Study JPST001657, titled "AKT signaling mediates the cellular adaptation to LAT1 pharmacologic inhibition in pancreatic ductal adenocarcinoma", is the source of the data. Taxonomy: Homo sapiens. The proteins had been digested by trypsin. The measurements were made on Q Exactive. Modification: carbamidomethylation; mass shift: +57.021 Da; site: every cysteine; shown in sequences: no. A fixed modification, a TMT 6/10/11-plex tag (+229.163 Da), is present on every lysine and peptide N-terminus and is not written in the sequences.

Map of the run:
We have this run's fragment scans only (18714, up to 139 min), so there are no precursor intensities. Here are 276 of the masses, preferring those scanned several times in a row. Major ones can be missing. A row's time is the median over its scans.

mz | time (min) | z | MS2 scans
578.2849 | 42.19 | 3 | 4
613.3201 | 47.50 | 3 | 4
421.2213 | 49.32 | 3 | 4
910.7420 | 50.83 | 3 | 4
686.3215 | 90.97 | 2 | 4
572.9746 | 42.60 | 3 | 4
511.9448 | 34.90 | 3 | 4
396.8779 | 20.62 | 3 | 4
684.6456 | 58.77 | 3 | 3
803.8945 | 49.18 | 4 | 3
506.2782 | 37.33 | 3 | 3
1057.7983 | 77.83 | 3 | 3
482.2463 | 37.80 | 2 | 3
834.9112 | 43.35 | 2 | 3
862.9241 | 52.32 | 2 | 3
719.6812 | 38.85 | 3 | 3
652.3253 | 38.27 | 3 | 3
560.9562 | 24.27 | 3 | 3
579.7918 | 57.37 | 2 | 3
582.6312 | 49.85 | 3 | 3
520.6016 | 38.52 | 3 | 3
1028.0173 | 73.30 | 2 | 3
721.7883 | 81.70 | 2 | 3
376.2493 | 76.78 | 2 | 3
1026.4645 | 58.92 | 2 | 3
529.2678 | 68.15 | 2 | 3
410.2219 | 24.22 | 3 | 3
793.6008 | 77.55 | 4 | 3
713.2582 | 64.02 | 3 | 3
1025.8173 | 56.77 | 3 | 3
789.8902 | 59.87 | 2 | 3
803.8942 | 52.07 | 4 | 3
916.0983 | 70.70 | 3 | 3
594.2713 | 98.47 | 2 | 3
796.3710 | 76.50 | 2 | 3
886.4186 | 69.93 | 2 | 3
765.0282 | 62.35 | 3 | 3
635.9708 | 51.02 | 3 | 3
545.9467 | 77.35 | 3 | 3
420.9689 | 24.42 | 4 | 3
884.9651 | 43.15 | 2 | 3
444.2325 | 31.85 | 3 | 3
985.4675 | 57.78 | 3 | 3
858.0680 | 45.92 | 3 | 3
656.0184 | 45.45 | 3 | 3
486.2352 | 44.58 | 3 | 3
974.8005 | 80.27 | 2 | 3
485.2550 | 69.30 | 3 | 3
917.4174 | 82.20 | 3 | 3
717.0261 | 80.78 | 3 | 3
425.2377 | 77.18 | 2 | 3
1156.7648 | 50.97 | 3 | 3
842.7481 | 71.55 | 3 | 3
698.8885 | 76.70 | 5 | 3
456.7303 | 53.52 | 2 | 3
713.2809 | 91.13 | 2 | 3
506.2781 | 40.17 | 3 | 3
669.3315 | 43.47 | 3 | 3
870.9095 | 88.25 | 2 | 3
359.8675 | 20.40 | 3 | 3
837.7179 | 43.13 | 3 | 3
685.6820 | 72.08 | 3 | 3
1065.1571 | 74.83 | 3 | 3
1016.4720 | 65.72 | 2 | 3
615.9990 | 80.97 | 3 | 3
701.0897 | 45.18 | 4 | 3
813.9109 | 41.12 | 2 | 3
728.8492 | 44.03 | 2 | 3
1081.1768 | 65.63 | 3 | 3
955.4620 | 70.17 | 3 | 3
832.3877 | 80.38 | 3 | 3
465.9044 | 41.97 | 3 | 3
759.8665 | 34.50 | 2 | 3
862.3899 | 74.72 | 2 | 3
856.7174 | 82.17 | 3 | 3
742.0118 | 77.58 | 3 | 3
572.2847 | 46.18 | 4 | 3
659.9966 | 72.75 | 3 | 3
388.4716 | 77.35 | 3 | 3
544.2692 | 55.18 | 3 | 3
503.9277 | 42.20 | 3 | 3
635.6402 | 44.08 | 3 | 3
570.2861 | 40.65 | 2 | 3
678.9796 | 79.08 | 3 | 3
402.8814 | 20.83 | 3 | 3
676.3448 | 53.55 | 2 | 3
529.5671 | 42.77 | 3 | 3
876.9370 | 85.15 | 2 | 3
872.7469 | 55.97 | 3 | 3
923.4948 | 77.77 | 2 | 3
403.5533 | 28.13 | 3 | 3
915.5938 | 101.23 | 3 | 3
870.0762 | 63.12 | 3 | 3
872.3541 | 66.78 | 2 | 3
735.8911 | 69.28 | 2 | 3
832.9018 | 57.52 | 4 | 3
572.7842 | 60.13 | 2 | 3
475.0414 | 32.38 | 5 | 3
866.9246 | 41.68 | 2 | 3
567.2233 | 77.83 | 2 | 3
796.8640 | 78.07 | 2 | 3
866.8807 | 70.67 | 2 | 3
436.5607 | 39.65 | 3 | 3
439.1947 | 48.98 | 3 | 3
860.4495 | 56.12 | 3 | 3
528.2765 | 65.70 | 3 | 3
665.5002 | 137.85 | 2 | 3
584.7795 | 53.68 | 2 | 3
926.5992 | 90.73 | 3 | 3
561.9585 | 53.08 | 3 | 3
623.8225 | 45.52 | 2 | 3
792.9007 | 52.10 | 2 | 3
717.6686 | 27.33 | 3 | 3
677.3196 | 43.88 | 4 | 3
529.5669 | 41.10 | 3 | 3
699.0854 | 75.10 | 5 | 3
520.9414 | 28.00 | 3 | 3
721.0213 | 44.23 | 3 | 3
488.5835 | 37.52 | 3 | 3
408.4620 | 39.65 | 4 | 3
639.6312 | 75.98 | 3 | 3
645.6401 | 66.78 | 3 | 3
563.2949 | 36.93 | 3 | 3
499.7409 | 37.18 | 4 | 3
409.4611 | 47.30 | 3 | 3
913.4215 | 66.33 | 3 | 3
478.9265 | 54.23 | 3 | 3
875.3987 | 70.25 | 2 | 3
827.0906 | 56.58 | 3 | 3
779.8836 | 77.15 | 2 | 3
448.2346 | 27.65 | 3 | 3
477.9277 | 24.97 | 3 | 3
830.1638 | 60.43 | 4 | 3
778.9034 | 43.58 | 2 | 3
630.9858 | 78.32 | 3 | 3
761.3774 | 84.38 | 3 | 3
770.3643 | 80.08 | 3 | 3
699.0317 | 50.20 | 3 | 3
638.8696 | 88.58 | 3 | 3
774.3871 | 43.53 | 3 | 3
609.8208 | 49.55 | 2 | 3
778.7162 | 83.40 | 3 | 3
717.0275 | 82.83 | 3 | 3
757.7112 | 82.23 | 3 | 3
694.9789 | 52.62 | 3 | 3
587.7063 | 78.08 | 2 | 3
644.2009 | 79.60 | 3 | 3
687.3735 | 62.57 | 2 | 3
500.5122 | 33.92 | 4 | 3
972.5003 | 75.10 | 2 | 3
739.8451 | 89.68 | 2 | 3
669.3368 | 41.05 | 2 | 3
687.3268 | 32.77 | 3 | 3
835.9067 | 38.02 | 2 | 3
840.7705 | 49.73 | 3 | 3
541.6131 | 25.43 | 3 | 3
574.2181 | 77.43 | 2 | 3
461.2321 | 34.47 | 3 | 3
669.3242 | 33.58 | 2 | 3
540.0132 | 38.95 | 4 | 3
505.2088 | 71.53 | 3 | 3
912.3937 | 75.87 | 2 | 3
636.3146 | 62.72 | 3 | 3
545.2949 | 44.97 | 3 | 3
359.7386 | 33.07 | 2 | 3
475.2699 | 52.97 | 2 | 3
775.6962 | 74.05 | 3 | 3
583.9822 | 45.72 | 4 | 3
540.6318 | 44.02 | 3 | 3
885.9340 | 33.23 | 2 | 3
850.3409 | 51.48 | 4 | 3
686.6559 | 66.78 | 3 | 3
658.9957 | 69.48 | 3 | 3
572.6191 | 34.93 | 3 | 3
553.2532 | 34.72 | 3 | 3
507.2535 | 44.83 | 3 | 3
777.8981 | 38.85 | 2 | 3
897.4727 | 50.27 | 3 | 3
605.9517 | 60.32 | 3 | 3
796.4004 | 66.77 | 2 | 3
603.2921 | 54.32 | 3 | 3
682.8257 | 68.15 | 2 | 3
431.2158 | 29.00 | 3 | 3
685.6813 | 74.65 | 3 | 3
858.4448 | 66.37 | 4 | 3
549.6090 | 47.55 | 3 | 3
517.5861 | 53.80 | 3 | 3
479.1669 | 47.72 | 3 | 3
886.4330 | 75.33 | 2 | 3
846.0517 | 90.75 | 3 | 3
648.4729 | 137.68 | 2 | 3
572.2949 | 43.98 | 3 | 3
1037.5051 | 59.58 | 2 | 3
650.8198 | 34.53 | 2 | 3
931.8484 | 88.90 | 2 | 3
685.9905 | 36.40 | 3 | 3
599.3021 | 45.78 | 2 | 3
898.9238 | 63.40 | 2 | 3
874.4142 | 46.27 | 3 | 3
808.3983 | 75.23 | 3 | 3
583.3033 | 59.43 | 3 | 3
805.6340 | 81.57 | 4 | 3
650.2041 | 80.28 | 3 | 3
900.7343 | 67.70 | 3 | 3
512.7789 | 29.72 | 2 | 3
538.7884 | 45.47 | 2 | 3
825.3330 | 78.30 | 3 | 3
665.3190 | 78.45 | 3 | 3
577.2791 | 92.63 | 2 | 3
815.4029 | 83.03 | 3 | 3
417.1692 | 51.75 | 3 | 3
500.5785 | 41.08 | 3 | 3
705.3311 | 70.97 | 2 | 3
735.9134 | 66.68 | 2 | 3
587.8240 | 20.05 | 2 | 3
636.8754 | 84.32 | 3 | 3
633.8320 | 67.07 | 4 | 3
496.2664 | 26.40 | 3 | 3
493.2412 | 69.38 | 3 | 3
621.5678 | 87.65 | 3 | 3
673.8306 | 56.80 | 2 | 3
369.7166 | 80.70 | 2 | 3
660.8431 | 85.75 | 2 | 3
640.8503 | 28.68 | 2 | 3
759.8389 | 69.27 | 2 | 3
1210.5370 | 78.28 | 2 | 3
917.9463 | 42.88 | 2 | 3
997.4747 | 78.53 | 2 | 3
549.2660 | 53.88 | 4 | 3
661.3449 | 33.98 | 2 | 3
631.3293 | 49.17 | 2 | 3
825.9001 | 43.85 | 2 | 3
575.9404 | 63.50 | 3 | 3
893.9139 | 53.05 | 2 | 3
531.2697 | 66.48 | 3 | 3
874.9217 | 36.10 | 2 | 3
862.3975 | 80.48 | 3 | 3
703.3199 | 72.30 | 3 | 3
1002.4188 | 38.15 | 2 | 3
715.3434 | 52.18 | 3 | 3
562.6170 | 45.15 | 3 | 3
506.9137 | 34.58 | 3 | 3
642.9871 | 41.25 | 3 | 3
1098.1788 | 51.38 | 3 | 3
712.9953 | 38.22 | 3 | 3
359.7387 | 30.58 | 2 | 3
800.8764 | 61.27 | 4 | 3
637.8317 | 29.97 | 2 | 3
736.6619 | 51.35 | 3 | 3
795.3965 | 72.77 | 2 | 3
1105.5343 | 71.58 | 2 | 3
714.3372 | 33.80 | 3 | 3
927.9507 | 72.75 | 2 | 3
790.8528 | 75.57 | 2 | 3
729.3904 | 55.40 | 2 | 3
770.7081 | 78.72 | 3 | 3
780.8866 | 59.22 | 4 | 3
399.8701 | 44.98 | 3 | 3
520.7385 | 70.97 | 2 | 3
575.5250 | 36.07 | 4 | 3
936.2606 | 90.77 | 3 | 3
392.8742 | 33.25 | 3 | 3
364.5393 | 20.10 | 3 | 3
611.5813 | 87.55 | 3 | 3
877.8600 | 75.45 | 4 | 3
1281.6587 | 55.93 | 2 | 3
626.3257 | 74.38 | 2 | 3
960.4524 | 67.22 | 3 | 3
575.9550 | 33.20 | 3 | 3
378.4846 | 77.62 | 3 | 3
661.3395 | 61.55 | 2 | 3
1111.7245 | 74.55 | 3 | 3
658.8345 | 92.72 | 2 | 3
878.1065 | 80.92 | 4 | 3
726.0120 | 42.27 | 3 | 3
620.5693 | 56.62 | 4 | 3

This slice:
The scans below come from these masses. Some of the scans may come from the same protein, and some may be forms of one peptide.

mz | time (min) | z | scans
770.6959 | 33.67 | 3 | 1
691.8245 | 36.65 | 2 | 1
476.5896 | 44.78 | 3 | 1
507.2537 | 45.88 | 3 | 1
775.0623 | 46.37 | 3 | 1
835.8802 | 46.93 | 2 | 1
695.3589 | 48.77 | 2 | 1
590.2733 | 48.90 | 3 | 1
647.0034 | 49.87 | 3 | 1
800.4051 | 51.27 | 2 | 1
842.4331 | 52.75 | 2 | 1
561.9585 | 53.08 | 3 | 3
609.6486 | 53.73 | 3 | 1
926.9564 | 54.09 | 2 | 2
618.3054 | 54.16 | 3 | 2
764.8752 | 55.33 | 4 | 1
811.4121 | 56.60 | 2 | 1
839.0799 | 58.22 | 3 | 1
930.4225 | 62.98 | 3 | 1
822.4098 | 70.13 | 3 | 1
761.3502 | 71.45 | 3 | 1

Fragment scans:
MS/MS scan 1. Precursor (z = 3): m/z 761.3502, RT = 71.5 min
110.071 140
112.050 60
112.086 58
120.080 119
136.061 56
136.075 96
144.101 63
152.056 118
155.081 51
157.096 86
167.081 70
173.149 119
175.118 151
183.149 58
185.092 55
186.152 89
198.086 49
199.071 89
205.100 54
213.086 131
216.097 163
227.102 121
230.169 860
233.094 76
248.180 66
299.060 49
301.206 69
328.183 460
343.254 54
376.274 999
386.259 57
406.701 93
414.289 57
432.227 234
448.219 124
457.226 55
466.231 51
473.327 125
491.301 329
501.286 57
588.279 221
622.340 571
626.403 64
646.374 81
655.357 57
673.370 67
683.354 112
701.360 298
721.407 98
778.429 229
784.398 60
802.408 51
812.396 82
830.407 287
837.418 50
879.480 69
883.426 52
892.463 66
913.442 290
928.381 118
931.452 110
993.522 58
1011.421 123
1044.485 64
ID: SDSS[+79.9663]LETMENTGVMDK
Conf.: 70%
Competing matches: SDS[+79.9663]SLETMENTGVMDK, 30%
What each peak is (first sequence): 157.10 (int GV), 198.09 (int NT-H2O), 205.10 (int TM-CO), 216.10 (int NT), 230.17 (cleaved tag), 233.09 (int TM), 376.27 (y1), 432.23 (b2), 491.30 (y2), 588.28 (b4-H3PO4), 622.34 (y3), 701.36 (b5-H3PO4), 721.41 (y4), 778.43 (y5), 830.41 (b6-H3PO4), 879.48 (y6), 928.38 (b6), 931.45 (b7-H3PO4), 993.52 (y7), 1011.42 (b7-H2O)

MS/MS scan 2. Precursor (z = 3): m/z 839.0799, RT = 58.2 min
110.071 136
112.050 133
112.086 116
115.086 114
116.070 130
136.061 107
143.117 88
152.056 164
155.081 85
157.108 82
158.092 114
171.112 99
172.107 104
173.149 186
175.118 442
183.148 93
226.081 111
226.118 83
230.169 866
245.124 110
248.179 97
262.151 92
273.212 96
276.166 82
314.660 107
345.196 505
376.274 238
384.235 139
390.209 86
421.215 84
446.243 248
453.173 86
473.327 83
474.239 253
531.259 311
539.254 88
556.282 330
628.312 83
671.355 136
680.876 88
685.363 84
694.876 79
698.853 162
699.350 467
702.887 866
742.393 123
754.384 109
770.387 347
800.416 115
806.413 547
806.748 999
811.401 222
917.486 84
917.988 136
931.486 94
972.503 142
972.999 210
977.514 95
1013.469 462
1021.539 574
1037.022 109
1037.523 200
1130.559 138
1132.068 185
ID: DEGPAAAGDGLGRPLGPTPS[+79.9663]QSR
Conf.: 90%
Competing matches: DEGPAAAGDGLGRPLGPT[+79.9663]PSQSR, 10%
What each peak is (first sequence): 112.09 (immonium R-NH3), 143.12 (int GL-CO), 155.08 (int GP), 157.11 (y1-H2O), 158.09 (y1-NH3), 171.11 (int GL), 175.12 (y1), 226.12 (int GPA), 230.17 (cleaved tag), 245.12 (y2-NH3), 262.15 (y2), 345.20 (b1), 384.24 (int GLGR), 390.21 (y3), 446.24 (a2), 474.24 (b2), 531.26 (b3), 556.28 (y5-H3PO4), 628.31 (b4), 671.36 (a5), 698.85 (b13^2), 699.35 (b5), 702.89 (y14-H3PO4^2), 742.39 (a6), 754.38 (y7-H3PO4), 770.39 (b6), 806.41 (precursor-H3PO4^3), 806.75 (precursor-H3PO4^3 isotope), 811.40 (y8-H3PO4), 931.49 (b18^2), 972.50 (y21-H3PO4^2), 973.00 (y21-H3PO4^2 isotope), 1013.47 (b9), 1021.54 (y10-H3PO4), 1037.02 (y22-H3PO4^2), 1037.52 (y22-H3PO4^2 isotope)

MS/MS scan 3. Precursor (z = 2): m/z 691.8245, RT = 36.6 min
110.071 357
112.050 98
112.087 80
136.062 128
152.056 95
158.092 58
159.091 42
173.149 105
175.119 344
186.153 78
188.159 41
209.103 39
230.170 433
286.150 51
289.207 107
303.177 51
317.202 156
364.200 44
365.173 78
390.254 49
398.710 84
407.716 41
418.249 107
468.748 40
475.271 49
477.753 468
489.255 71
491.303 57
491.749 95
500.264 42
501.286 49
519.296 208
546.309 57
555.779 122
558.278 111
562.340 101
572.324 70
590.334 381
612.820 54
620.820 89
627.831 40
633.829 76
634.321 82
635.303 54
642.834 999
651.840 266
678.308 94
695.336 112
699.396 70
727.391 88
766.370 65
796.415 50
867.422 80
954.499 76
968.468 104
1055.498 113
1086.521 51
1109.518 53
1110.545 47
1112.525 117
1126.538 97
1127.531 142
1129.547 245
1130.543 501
ID: STTAHS[+79.9663]WQR
Conf.: 99%
What each peak is: 110.07 (immonium H), 112.09 (immonium R-NH3), 158.09 (y1-NH3), 159.09 (immonium W), 175.12 (y1), 209.10 (int AH), 230.17 (cleaved tag), 286.15 (y2-NH3), 289.21 (a1), 303.18 (y2), 317.20 (b1), 364.20 (b5^2), 390.25 (a2), 398.71 (b6-H3PO4^2), 418.25 (b2), 489.26 (y3), 491.30 (a3), 491.75 (b7-H3PO4^2), 501.29 (b3-H2O), 519.30 (b3), 555.78 (b8-H3PO4^2), 558.28 (y4-H3PO4), 562.34 (a4), 572.32 (b4-H2O), 590.33 (b4), 642.83 (precursor-H3PO4^2), 695.34 (y5-H3PO4), 699.40 (a5), 727.39 (b5), 766.37 (y6-H3PO4), 796.42 (b6-H3PO4), 867.42 (y7-H3PO4), 968.47 (y8-H3PO4), 1110.55 (b8-H3PO4)

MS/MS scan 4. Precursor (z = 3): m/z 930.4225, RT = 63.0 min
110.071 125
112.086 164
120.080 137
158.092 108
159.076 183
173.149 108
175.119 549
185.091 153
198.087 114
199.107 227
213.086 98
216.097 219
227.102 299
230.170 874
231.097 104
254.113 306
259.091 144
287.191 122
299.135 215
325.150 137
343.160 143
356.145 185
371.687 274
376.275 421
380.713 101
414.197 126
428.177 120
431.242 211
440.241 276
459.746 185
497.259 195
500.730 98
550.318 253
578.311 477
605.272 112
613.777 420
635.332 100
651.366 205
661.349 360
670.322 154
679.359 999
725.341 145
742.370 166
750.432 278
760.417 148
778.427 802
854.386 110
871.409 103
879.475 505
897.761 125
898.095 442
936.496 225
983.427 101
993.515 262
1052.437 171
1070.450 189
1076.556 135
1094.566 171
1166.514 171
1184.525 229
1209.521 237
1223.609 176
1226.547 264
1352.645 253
ID: GSGFTVTGGTEELPEEEGGGGS[+79.9663]GGRR
Conf.: 99%
What each peak is: 112.09 (immonium R-NH3), 120.08 (immonium F), 158.09 (y1-NH3), 159.08 (int TG), 175.12 (y1), 198.09 (int TGG-H2O), 199.11 (int PE-CO), 213.09 (int TE-H2O), 216.10 (int TGG), 227.10 (int PE), 230.17 (cleaved tag), 231.10 (int TE), 259.09 (int EE), 287.19 (b1), 356.15 (int PEE), 371.69 (y9-H3PO4^2), 431.24 (b3), 500.73 (y11-H3PO4^2), 550.32 (a4), 578.31 (b4), 613.78 (y13-H3PO4^2), 651.37 (a5), 661.35 (b5-H2O), 670.32 (y14-H3PO4^2), 679.36 (b5), 742.37 (y9-H3PO4), 750.43 (a6), 760.42 (b6-H2O), 778.43 (b6), 871.41 (y10-H3PO4), 879.48 (b7), 897.76 (precursor-H3PO4^3), 936.50 (b8), 993.52 (b9), 1076.56 (b10-H2O), 1094.57 (b10), 1223.61 (b11), 1226.55 (y13-H3PO4), 1352.65 (b12)

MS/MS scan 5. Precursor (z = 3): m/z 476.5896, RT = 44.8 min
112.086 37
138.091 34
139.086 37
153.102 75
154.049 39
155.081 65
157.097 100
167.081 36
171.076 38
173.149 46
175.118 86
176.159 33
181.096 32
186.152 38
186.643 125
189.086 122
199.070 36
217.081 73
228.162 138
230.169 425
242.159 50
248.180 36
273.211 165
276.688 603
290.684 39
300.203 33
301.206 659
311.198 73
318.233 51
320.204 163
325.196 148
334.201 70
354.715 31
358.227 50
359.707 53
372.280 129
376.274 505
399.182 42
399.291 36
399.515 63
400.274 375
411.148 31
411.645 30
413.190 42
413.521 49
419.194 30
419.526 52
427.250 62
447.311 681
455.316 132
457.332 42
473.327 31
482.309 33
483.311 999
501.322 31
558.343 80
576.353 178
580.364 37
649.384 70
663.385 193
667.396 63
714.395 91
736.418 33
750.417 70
ID: AVT[+79.9663]PSSEAK
Conf.: 99%
What each peak is: 189.09 (int SE-CO), 199.07 (int SE-H2O), 217.08 (int SE), 230.17 (cleaved tag), 273.21 (a1), 301.21 (b1), 372.28 (a2), 376.27 (y1), 400.27 (b2), 447.31 (y2), 483.31 (b3-H3PO4), 558.34 (y3-H2O), 576.35 (y3), 580.36 (b4-H3PO4), 663.39 (y4), 667.40 (b5-H3PO4), 750.42 (y5)

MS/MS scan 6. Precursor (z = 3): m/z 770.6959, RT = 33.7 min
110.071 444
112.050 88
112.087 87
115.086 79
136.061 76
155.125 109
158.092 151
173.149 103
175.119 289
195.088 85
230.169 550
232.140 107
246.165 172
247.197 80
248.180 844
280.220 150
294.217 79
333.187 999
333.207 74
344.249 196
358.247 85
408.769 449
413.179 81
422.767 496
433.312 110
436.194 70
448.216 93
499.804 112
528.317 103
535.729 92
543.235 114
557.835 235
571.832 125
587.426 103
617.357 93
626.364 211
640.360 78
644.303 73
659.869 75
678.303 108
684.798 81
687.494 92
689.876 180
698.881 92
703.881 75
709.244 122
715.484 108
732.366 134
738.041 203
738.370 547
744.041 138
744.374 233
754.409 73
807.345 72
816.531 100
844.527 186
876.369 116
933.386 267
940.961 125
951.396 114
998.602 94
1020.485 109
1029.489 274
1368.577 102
ID: KQEPGGSHGS[+79.9663]ETEDTGR
Conf.: 99%
What each peak is: 110.07 (immonium H), 112.09 (immonium R-NH3), 158.09 (y1-NH3), 175.12 (y1), 195.09 (int HG), 230.17 (cleaved tag), 232.14 (y2), 294.22 (b1^2), 333.19 (y3), 358.25 (b2^2), 422.77 (b3^2), 436.19 (int PGGSH), 448.22 (y4), 499.80 (b5^2), 528.32 (b6^2), 535.73 (y10-H3PO4^2), 571.83 (b7^2), 587.43 (b1), 640.36 (b8^2), 659.87 (b9-H2O^2), 678.30 (y6), 687.49 (a2), 715.48 (b2), 738.04 (precursor-H3PO4^3), 807.35 (y7), 816.53 (a3), 844.53 (b3), 876.37 (y8-H3PO4), 933.39 (y9-H3PO4), 998.60 (b5), 1368.58 (y14-H3PO4)

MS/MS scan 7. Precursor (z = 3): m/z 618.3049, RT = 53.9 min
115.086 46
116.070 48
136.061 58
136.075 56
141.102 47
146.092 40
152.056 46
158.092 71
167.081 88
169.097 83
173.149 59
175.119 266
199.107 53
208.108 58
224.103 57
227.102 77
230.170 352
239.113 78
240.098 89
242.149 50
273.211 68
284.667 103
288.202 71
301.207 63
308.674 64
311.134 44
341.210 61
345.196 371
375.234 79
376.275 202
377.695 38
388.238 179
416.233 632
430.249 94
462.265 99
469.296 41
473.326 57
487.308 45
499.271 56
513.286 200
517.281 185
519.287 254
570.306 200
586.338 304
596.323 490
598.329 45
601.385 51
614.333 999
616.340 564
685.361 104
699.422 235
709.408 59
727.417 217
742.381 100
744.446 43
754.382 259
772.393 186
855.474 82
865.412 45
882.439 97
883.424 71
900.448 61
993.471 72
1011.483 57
ID: DAPTIQQSS[+79.9663]PGSSLR
Conf.: 90%
Competing matches: DAPTIQQS[+79.9663]SPGSSLR, 5%
What each peak is (first sequence): 141.10 (int AP-CO), 158.09 (y1-NH3), 169.10 (int AP), 175.12 (y1), 199.11 (int PT), 230.17 (cleaved tag), 242.15 (int IQ), 288.20 (y2), 308.67 (y6^2), 345.20 (b1), 375.23 (y3), 388.24 (a2), 416.23 (b2), 462.27 (y4), 513.29 (b3), 519.29 (y5), 586.34 (a4), 596.32 (b4-H2O), 598.33 (y6-H2O), 614.33 (b4), 616.34 (y6), 685.36 (y7-H3PO4), 699.42 (a5), 709.41 (b5-H2O), 727.42 (b5), 772.39 (y8-H3PO4), 855.47 (b6), 900.45 (y9-H3PO4)

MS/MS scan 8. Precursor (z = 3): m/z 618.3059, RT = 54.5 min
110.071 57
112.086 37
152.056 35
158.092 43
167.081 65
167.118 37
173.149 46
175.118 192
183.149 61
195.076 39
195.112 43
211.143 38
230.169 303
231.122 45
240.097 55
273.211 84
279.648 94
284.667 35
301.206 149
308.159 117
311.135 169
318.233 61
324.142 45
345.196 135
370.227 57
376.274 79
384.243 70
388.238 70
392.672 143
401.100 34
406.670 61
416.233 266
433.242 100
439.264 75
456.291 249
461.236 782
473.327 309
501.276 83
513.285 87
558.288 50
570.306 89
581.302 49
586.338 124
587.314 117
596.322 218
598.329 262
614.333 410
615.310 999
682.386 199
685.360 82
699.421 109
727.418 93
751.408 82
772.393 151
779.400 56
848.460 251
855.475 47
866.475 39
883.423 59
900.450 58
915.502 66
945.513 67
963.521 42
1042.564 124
ID: DAPTIQQSSPGS[+79.9663]SLR
Conf.: 50%
Competing matches: DAPTIQQSSPGSS[+79.9663]LR, 40%; DAPTIQQSS[+79.9663]PGSSLR, 5%
What each peak is (first sequence): 112.09 (immonium R-NH3), 158.09 (y1-NH3), 175.12 (y1), 230.17 (cleaved tag), 345.20 (b1), 388.24 (a2), 416.23 (b2), 501.28 (y5-H3PO4), 513.29 (b3), 586.34 (a4), 596.32 (b4-H2O), 598.33 (y6-H3PO4), 614.33 (b4), 685.36 (y7-H3PO4), 699.42 (a5), 727.42 (b5), 772.39 (y8-H3PO4), 855.48 (b6), 900.45 (y9-H3PO4)
Probably mixed in: ACPGPPPPS[+79.9663]PEPLAR (3+, m/z 617.97): 456.29 (y4), 461.24 (b2), 558.29 (b3), 615.31 (b4), 682.39 (y6)

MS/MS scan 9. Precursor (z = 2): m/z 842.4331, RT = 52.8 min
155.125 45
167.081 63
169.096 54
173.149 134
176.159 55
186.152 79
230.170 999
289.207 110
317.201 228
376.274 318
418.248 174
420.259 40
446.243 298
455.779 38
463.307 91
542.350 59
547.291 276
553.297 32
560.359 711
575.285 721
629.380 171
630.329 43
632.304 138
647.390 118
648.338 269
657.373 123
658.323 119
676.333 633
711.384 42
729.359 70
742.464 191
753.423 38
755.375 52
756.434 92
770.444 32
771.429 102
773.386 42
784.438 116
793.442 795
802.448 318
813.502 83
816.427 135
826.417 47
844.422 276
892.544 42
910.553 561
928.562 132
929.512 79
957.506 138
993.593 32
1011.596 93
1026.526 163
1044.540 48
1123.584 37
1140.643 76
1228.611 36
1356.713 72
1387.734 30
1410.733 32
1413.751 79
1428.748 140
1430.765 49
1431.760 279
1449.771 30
ID: SEETPAIS[+79.9663]PSK
Conf.: 99%
What each peak is: 169.10 (int PA), 230.17 (cleaved tag), 289.21 (a1), 317.20 (b1), 376.27 (y1), 418.25 (a2), 446.24 (b2), 455.78 (y7-H3PO4^2), 463.31 (y2), 542.35 (y3-H2O), 547.29 (a3), 560.36 (y3), 575.29 (b3), 629.38 (y4-H3PO4), 648.34 (a4), 658.32 (b4-H2O), 676.33 (b4), 742.46 (y5-H3PO4), 755.38 (b5-H2O), 773.39 (b5), 793.44 (precursor-H3PO4^2), 813.50 (y6-H3PO4), 816.43 (a6), 826.42 (b6-H2O), 844.42 (b6), 910.55 (y7-H3PO4), 929.51 (a7), 957.51 (b7), 1011.60 (y8-H3PO4), 1026.53 (b8-H3PO4), 1123.58 (b9-H3PO4), 1140.64 (y9-H3PO4)

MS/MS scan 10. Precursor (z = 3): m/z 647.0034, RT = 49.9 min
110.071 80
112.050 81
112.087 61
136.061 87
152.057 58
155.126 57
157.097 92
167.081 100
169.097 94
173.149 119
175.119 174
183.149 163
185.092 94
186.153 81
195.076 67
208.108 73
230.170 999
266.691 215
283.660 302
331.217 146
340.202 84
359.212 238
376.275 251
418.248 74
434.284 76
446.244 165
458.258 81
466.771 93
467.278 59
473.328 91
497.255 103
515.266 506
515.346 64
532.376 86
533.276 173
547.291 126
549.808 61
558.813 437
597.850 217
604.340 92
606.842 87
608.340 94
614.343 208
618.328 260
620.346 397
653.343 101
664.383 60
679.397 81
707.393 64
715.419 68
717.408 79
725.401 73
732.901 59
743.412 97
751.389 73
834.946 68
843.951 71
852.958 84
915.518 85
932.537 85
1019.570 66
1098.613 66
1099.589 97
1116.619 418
ID: ESS[+79.9663]PIPSPTSDRK
Conf.: 85%
Competing matches: ESSPIPS[+79.9663]PTSDRK, 10%
What each peak is (first sequence): 112.09 (immonium R-NH3), 157.10 (int PS-CO), 167.08 (int PS-H2O), 185.09 (int PS), 230.17 (cleaved tag), 266.69 (y2^2), 331.22 (a1), 359.21 (b1), 376.28 (y1), 418.25 (y5^2), 446.24 (b2), 458.26 (y6-NH3^2), 466.77 (y6^2), 515.27 (b3-H3PO4), 515.35 (y2-NH3), 532.38 (y2), 549.81 (y8-H2O^2), 558.81 (y8^2), 606.84 (y9-NH3^2), 614.34 (precursor-H3PO4^3), 717.41 (y4-NH3), 725.40 (b5-H3PO4), 932.54 (y6), 1019.57 (y7), 1098.61 (y8-H2O), 1099.59 (y8-NH3), 1116.62 (y8)

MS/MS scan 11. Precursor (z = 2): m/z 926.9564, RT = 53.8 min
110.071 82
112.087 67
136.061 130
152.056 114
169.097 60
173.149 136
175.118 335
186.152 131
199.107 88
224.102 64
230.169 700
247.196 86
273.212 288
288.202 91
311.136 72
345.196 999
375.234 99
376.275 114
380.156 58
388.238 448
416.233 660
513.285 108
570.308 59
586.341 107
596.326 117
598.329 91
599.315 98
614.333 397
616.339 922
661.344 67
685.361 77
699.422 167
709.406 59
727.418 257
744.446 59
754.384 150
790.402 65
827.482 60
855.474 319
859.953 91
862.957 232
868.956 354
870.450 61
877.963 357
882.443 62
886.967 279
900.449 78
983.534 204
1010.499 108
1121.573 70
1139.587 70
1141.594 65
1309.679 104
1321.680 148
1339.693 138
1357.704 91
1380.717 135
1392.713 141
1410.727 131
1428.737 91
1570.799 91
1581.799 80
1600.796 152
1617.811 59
The same neutral mass as scan 7, at another charge and at about the same time. Recurring here: that scan's b3, b4, b5, b6, y1, y2, y3 and y6.
ID: DAPTIQQSS[+79.9663]PGSSLR
Conf.: 98%
What each peak is: 112.09 (immonium R-NH3), 169.10 (int AP), 175.12 (y1), 199.11 (int PT), 230.17 (cleaved tag), 288.20 (y2), 345.20 (b1), 375.23 (y3), 388.24 (a2), 416.23 (b2), 513.29 (b3), 586.34 (a4), 596.33 (b4-H2O), 598.33 (y6-H2O), 599.32 (y6-NH3), 614.33 (b4), 616.34 (y6), 685.36 (y7-H3PO4), 699.42 (a5), 709.41 (b5-H2O), 727.42 (b5), 827.48 (a6), 855.47 (b6), 877.96 (precursor-H3PO4^2), 900.45 (y9-H3PO4), 983.53 (b7), 1139.59 (b9-H3PO4), 1141.59 (y11-H3PO4), 1339.69 (y13-H3PO4), 1410.73 (y14-H3PO4)

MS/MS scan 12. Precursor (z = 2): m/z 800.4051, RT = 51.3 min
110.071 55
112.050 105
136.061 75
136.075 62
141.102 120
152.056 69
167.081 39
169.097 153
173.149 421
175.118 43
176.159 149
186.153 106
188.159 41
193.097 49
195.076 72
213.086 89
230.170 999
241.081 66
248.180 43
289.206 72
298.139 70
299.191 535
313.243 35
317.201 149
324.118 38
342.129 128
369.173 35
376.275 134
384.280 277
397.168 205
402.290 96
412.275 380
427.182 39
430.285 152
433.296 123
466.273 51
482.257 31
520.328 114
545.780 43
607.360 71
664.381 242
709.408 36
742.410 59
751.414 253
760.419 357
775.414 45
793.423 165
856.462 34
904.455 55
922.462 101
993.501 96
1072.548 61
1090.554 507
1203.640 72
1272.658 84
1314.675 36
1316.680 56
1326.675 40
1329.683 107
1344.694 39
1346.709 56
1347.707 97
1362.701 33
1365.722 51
ID: S[+79.9663]LPAEEGSSGK
Conf.: 99%
What each peak is: 230.17 (cleaved tag), 298.14 (int PAE), 369.17 (a1), 376.28 (y1), 397.17 (b1), 412.28 (b2-H3PO4), 427.18 (int PAEE), 433.30 (y2), 482.26 (a2), 520.33 (y3), 545.78 (y9^2), 607.36 (y4), 664.38 (y5), 709.41 (b5-H3PO4), 751.41 (precursor-H3PO4^2), 775.41 (y6-H2O), 793.42 (y6), 904.46 (y7-H2O), 922.46 (y7), 993.50 (y8), 1072.55 (y9-H2O), 1090.55 (y9), 1203.64 (y10)

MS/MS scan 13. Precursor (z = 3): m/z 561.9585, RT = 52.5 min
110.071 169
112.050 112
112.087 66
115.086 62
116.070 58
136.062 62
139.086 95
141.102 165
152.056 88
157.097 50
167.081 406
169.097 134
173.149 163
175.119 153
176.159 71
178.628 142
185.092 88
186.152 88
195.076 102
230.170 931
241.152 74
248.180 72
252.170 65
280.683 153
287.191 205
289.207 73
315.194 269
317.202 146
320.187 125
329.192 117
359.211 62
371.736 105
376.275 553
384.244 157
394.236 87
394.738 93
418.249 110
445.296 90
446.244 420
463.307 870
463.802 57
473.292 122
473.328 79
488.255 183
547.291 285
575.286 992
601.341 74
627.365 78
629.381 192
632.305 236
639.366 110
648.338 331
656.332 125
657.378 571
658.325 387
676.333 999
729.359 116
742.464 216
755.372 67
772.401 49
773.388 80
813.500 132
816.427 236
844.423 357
The same neutral mass as scan 9, in a different charge state and at about the same time. Shared peaks include that scan's b1, b2, b3, b4, b5, b6, y1 and y2.
ID: SEETPAIS[+79.9663]PSK
Conf.: 99%
What each peak is: 141.10 (int PA-CO), 157.10 (int PS-CO), 167.08 (int PS-H2O), 169.10 (int PA), 185.09 (int PS), 230.17 (cleaved tag), 280.68 (y3^2), 289.21 (a1), 315.19 (y4-H3PO4^2), 317.20 (b1), 371.74 (y5-H3PO4^2), 376.28 (y1), 418.25 (a2), 445.30 (y2-H2O), 446.24 (b2), 463.31 (y2), 547.29 (a3), 575.29 (b3), 629.38 (y4-H3PO4), 648.34 (a4), 658.33 (b4-H2O), 676.33 (b4), 742.46 (y5-H3PO4), 755.37 (b5-H2O), 773.39 (b5), 813.50 (y6-H3PO4), 816.43 (a6), 844.42 (b6)

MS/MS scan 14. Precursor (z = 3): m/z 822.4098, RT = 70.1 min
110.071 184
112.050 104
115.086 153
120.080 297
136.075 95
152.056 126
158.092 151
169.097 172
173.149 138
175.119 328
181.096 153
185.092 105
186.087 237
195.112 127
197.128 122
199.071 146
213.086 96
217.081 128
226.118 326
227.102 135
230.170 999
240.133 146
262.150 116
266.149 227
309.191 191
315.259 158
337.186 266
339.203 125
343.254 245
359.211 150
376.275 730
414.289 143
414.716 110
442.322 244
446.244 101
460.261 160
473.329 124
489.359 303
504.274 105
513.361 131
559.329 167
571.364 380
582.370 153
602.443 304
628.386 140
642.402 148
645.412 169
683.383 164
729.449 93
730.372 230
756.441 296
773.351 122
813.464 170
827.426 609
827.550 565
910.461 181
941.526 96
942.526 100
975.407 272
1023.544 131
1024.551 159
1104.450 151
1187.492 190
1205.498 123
ID: IVEGQGQSSEVIT[+79.9663]PPEEISR selected as M+1
Conf.: 98%
What each peak is: 158.09 (y1-NH3), 175.12 (y1), 230.17 (cleaved tag), 262.15 (y2), 315.26 (a1), 343.25 (b1), 442.32 (b2), 504.27 (y4), 571.36 (b3), 628.39 (b4), 730.37 (y6), 756.44 (b5), 813.46 (b6), 827.43 (y7), 910.46 (y8-H3PO4), 941.53 (b7), 942.53 (b7 isotope), 1023.54 (y9-H3PO4), 1024.55 (y9-H3PO4 isotope)

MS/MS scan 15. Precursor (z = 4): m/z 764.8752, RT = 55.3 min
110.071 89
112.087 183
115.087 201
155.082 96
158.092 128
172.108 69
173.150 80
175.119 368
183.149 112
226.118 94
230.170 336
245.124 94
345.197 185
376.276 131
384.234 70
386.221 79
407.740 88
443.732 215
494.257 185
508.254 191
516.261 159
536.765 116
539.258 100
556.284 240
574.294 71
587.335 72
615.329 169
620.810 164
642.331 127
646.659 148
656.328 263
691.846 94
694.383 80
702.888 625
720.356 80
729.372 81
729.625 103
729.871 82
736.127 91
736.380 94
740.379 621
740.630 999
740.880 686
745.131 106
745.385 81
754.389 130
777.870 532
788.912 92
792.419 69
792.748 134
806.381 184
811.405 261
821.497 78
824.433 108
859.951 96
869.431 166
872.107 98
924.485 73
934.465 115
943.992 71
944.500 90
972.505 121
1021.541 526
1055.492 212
ID: DGGGVRDEGPAAAGDGLGRPLGPT[+79.9663]PSQSR
Conf.: 80%
Competing matches: DGGGVRDEGPAAAGDGLGRPLGPTPS[+79.9663]QSR, 15%; DGGGVRDEGPAAAGDGLGRPLGPTPSQS[+79.9663]R, 5%
What each peak is (first sequence): 112.09 (immonium R-NH3), 155.08 (int GP), 158.09 (y1-NH3), 175.12 (y1), 226.12 (int GPA), 230.17 (cleaved tag), 245.12 (y2-NH3), 345.20 (b1), 384.23 (int GLGR), 386.22 (b6^2), 443.73 (b7^2), 508.25 (b8^2), 516.26 (b4), 536.77 (b9^2), 556.28 (y5-H2O), 574.29 (y5), 587.34 (a5), 615.33 (b5), 620.81 (b11^2), 646.66 (b19^3), 656.33 (b12^2), 691.85 (b13^2), 702.89 (y14-H3PO4^2), 720.36 (b14^2), 740.38 (precursor-H3PO4^4), 740.63 (precursor-H3PO4^4 isotope), 740.88 (precursor-H3PO4^4 2nd isotope), 754.39 (y7-H3PO4), 777.87 (b15^2), 788.91 (y16-H3PO4^2), 806.38 (b16^2), 811.41 (y8-H3PO4), 824.43 (y17-H3PO4^2), 859.95 (y18-H3PO4^2), 869.43 (b7-NH3), 924.49 (y9-H3PO4), 943.99 (y20-H3PO4^2), 944.50 (y20-H3PO4^2 isotope), 972.51 (y21-H3PO4^2), 1021.54 (y10-H3PO4), 1055.49 (b9-NH3)

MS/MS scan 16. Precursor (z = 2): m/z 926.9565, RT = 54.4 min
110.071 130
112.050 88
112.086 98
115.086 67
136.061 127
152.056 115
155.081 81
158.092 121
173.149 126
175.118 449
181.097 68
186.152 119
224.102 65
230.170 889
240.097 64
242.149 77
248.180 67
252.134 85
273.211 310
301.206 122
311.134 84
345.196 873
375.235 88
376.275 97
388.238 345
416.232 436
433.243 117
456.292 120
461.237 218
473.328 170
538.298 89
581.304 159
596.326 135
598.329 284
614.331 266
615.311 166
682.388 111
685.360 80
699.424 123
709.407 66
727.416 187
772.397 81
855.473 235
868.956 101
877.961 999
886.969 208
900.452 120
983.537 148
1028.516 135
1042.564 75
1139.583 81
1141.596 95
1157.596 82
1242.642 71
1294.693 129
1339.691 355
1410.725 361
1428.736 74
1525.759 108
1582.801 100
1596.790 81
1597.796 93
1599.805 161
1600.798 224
Same precursor as scan 11. A modification may sit on another residue here, which would move the fragments between the two sites. Shared peaks include scan 11's b1, b2, b4, b5, b6, b7, y1 and y3.
ID: DAPTIQQSSPGS[+79.9663]SLR
Conf.: 90%
What each peak is: 112.09 (immonium R-NH3), 155.08 (int PG), 158.09 (y1-NH3), 175.12 (y1), 230.17 (cleaved tag), 242.15 (int IQ), 345.20 (b1), 375.24 (y3), 388.24 (a2), 416.23 (b2), 596.33 (b4-H2O), 598.33 (y6-H3PO4), 614.33 (b4), 685.36 (y7-H3PO4), 699.42 (a5), 709.41 (b5-H2O), 727.42 (b5), 772.40 (y8-H3PO4), 855.47 (b6), 877.96 (precursor-H3PO4^2), 900.45 (y9-H3PO4), 983.54 (b7), 1028.52 (y10-H3PO4), 1139.58 (b9-H2O), 1141.60 (y11-H3PO4), 1157.60 (b9), 1242.64 (y12-H3PO4), 1339.69 (y13-H3PO4), 1410.73 (y14-H3PO4)

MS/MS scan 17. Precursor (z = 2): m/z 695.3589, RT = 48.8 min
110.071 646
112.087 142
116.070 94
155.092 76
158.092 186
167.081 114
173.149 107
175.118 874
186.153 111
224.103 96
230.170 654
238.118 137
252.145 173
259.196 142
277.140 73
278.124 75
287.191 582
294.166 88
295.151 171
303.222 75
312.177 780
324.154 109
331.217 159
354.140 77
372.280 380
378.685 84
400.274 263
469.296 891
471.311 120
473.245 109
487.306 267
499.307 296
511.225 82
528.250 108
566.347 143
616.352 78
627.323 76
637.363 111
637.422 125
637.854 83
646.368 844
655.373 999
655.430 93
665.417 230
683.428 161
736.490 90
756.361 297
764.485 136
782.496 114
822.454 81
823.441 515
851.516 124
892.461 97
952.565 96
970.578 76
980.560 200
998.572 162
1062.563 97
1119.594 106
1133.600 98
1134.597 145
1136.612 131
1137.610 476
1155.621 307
ID: GIS[+79.9663]PVVSEHR
Conf.: 99%
What each peak is: 110.07 (immonium H), 112.09 (immonium R-NH3), 158.09 (y1-NH3), 175.12 (y1), 230.17 (cleaved tag), 259.20 (a1), 287.19 (b1), 294.17 (y2-H2O), 295.15 (y2-NH3), 312.18 (y2), 354.14 (int SEH), 372.28 (a2), 400.27 (b2), 469.30 (b3-H3PO4), 511.23 (y4-NH3), 528.25 (y4), 566.35 (b4-H3PO4), 627.32 (y5), 646.37 (precursor-H3PO4^2), 665.42 (b5-H3PO4), 764.49 (b6-H3PO4), 823.44 (y7), 851.52 (b7-H3PO4), 892.46 (y8-H3PO4), 980.56 (b8-H3PO4)

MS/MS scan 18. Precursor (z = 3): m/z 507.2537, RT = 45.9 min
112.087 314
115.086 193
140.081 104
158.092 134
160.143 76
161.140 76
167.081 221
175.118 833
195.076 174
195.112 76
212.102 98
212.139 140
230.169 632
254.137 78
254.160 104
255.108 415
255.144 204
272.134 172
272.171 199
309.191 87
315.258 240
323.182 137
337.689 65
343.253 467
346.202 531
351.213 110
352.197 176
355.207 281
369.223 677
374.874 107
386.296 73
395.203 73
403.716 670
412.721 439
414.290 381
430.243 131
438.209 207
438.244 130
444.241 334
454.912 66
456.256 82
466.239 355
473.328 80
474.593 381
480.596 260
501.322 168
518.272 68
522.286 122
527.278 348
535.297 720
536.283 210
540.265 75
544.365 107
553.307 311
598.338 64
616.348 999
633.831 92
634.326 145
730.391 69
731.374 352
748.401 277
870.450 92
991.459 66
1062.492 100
ID: LASDDRPS[+79.9663]PPR
Conf.: 99%
What each peak is: 112.09 (immonium R-NH3), 158.09 (y1-NH3), 175.12 (y1), 195.11 (int PP), 230.17 (cleaved tag), 254.16 (y2-H2O), 255.14 (y2-NH3), 272.13 (int DR), 272.17 (y2), 315.26 (a1), 343.25 (b1), 346.20 (y6-H3PO4^2), 351.21 (y3-H2O), 352.20 (y3-NH3), 369.22 (y3), 386.30 (a2), 403.72 (y7-H3PO4^2), 414.29 (b2), 438.24 (y4-H3PO4), 444.24 (b6^2), 473.33 (a3), 474.59 (precursor-H3PO4^3), 501.32 (b3), 527.28 (b8-H3PO4^2), 535.30 (y5-H3PO4), 540.27 (y10-H3PO4^2), 598.34 (b4-H2O), 616.35 (b4), 731.37 (b5), 870.45 (b6-NH3)

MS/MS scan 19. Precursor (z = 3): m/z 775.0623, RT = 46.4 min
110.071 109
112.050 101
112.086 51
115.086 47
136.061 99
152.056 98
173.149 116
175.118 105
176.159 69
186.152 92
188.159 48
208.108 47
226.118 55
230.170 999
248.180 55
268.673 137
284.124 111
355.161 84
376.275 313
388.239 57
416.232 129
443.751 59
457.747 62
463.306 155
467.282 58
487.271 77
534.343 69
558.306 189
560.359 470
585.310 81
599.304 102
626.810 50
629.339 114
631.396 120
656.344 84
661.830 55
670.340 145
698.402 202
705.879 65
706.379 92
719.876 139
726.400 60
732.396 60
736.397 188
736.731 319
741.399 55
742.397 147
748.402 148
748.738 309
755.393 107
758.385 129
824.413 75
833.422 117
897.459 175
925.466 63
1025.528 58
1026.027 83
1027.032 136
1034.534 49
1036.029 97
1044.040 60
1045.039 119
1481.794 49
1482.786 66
ID: GEAAAERPGEAAVASS[+79.9663]PSK
Conf.: 85%
Competing matches: GEAAAERPGEAAVAS[+79.9663]SPSK, 15%
What each peak is (first sequence): 112.09 (immonium R-NH3), 230.17 (cleaved tag), 284.12 (int PGE), 355.16 (int PGEA), 376.28 (y1), 388.24 (a2), 416.23 (b2), 457.75 (b7^2), 463.31 (y2), 487.27 (b3), 558.31 (b4), 560.36 (y3), 599.30 (b10^2), 629.34 (b5), 661.83 (b12-NH3^2), 670.34 (b12^2), 719.88 (b13^2), 742.40 (precursor-H3PO4^3), 755.39 (b14^2), 758.39 (b6), 833.42 (b16-H3PO4^2), 897.46 (b7-NH3), 925.47 (b18-H3PO4^2)

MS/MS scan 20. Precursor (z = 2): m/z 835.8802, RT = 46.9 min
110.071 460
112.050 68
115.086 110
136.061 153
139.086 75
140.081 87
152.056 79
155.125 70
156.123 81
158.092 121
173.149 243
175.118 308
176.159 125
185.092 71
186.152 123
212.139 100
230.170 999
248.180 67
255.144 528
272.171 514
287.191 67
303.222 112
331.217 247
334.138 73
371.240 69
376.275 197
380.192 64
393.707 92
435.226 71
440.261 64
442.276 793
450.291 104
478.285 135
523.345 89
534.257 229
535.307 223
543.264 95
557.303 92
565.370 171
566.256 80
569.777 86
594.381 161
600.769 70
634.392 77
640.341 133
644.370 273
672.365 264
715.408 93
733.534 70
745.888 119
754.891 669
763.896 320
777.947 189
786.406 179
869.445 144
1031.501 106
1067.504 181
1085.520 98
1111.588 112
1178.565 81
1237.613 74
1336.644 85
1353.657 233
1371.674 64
ID: TFGHNT[+79.9663]M[+15.9949]DAVPR
Conf.: 99%
What each peak is: 110.07 (immonium H), 158.09 (y1-NH3), 175.12 (y1), 230.17 (cleaved tag), 255.14 (y2-NH3), 272.17 (y2), 303.22 (a1), 331.22 (b1), 371.24 (y3), 435.23 (b6-H3PO4^2), 442.28 (y4), 450.29 (a2), 478.29 (b2), 535.31 (b3), 557.30 (y5), 566.26 (b8-H3PO4^2), 640.34 (y6-CH4SO), 644.37 (a4), 672.37 (b4), 786.41 (b5), 869.45 (b6-H3PO4)

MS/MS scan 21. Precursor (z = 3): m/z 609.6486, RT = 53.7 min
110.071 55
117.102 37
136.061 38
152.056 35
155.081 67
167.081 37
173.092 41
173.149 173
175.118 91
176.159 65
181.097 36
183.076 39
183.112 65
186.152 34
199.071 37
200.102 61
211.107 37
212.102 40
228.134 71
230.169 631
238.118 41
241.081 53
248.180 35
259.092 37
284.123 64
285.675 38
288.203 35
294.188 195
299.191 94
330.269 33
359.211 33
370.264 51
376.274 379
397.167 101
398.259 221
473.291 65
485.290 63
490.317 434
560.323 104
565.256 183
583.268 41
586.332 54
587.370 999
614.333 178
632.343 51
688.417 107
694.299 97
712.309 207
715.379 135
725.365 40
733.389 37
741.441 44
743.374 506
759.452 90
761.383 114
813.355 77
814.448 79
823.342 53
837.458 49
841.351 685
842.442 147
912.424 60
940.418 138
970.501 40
ID: S[+79.9663]VSEEVQATPNK
Conf.: 99%
What each peak is: 155.08 (int AT-H2O), 173.09 (int AT), 200.10 (int QA), 212.10 (int PN), 228.13 (int VQ), 230.17 (cleaved tag), 241.08 (int EE-H2O), 259.09 (int EE), 285.68 (y3-NH3^2), 294.19 (y3^2), 376.27 (y1), 397.17 (b1), 398.26 (b2-H3PO4), 473.29 (y2-NH3), 485.29 (b3-H3PO4), 490.32 (y2), 565.26 (b3-H2O), 583.27 (b3), 587.37 (y3), 614.33 (b4-H3PO4), 688.42 (y4), 694.30 (b4-H2O), 712.31 (b4), 741.44 (y5-H2O), 743.37 (b5-H3PO4), 759.45 (y5), 813.36 (a5), 823.34 (b5-H2O), 841.35 (b5), 842.44 (b6-H3PO4), 912.42 (a6), 940.42 (b6), 970.50 (b7-H3PO4)

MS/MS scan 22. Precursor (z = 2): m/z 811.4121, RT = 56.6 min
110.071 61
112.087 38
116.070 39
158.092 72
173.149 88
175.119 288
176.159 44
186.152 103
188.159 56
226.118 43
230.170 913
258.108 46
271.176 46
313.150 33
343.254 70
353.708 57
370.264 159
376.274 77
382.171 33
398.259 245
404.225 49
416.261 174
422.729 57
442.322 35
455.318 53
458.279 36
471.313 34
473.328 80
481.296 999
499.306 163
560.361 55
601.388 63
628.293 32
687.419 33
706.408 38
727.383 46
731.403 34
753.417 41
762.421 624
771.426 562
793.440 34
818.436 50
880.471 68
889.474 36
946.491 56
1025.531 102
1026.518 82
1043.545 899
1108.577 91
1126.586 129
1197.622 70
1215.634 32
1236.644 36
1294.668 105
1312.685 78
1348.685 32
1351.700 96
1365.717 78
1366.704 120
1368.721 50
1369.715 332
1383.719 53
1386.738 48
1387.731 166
ID: no peptide assigned

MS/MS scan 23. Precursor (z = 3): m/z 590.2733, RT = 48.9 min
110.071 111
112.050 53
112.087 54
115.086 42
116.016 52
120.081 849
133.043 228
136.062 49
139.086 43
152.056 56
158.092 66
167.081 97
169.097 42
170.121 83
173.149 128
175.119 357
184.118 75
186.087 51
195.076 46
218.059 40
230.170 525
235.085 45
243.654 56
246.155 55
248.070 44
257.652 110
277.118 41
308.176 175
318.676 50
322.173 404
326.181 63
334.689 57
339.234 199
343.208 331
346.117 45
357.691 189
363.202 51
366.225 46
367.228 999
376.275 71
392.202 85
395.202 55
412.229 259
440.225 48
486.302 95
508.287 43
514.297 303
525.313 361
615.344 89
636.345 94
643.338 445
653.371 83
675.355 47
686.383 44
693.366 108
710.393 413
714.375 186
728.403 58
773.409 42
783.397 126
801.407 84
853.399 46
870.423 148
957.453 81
ID: HFEASCGQLS[+79.9663]PAR
Conf.: 99%
What each peak is: 110.07 (immonium H), 112.09 (immonium R-NH3), 120.08 (immonium F), 133.04 (immonium C(cam)), 158.09 (y1-NH3), 169.10 (int PA), 175.12 (y1), 184.12 (b1^2), 186.09 (int GQ), 218.06 (int CG), 230.17 (cleaved tag), 246.16 (y2), 248.07 (int SC), 257.65 (b2^2), 277.12 (int FE), 322.17 (b3^2), 326.18 (y3-NH3), 339.23 (a1), 343.21 (y3), 346.12 (int CGQ), 357.69 (b4^2), 367.23 (b1), 392.20 (b5-H2O^2), 412.23 (y4-H3PO4), 486.30 (a2), 514.30 (b2), 525.31 (y5-H3PO4), 615.34 (a3), 643.34 (b3), 653.37 (y6-H3PO4), 686.38 (a4), 710.39 (y7-H3PO4), 714.38 (b4), 773.41 (a5), 783.40 (b5-H2O), 801.41 (b5), 870.42 (y8-H3PO4), 957.45 (y9-H3PO4)

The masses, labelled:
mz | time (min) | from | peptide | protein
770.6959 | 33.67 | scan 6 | KQEPGGSHGS[+79.9663]ETEDTGR | GPATCH8
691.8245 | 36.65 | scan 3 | STTAHS[+79.9663]WQR | GPATCH8
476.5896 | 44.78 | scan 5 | AVT[+79.9663]PSSEAK | ATXN2
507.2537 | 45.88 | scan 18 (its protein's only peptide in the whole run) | LASDDRPS[+79.9663]PPR | RBM10 (rests on one peptide)
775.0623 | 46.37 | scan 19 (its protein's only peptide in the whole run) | GEAAAERPGEAAVASS[+79.9663]PSK (site uncertain) | MARCKS (rests on one peptide)
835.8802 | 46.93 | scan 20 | TFGHNT[+79.9663]M[+15.9949]DAVPR | SLC12A2
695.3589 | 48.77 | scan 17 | GIS[+79.9663]PVVSEHR | ATXN2
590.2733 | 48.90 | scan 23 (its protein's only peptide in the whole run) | HFEASCGQLS[+79.9663]PAR | TEPSIN (rests on one peptide)
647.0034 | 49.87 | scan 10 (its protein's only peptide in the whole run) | ESS[+79.9663]PIPSPTSDRK (site uncertain) | SPTBN1 (rests on one peptide)
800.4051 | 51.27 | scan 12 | S[+79.9663]LPAEEGSSGK | GPATCH8
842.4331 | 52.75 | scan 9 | SEETPAIS[+79.9663]PSK | DUT
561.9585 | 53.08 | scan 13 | SEETPAIS[+79.9663]PSK | DUT
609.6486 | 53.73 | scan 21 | S[+79.9663]VSEEVQATPNK | GPATCH8
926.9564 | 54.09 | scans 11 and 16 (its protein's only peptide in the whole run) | DAPTIQQSS[+79.9663]PGSSLR | NEU3 (rests on one peptide)
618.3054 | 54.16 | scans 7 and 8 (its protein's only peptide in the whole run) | DAPTIQQSS[+79.9663]PGSSLR (site uncertain) | NEU3 (rests on one peptide)
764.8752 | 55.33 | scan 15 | DGGGVRDEGPAAAGDGLGRPLGPT[+79.9663]PSQSR (site uncertain) | SLC12A2
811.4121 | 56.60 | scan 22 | not assigned | -
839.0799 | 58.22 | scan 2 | DEGPAAAGDGLGRPLGPTPS[+79.9663]QSR (site uncertain) | SLC12A2
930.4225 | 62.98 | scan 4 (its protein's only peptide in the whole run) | GSGFTVTGGTEELPEEEGGGGS[+79.9663]GGRR | MED12 (rests on one peptide)
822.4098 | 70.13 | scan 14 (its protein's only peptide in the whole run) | IVEGQGQSSEVIT[+79.9663]PPEEISR selected as M+1 | KIF1B (rests on one peptide)
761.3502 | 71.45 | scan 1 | SDSS[+79.9663]LETMENTGVMDK (site uncertain) | INPP5F

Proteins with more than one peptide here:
- Scans 2, 15 and 20: 3 peptides of Solute carrier family 12 member 2 (SLC12A2, P55011). These scans cover residues 52-80 and 212-223 of its 1212 residues.
- Scans 3, 6, 12 and 21: 4 peptides of G patch domain-containing protein 8 (GPATCH8, Q9UKJ3). These scans cover residues 644-660, 758-768, 976-984 and 1107-1118 of its 1502 residues.
- Scans 5 and 17: 2 peptides of Ataxin-2 (ATXN2, Q99700). These scans cover residues 739-747 and 782-791 of its 1313 residues.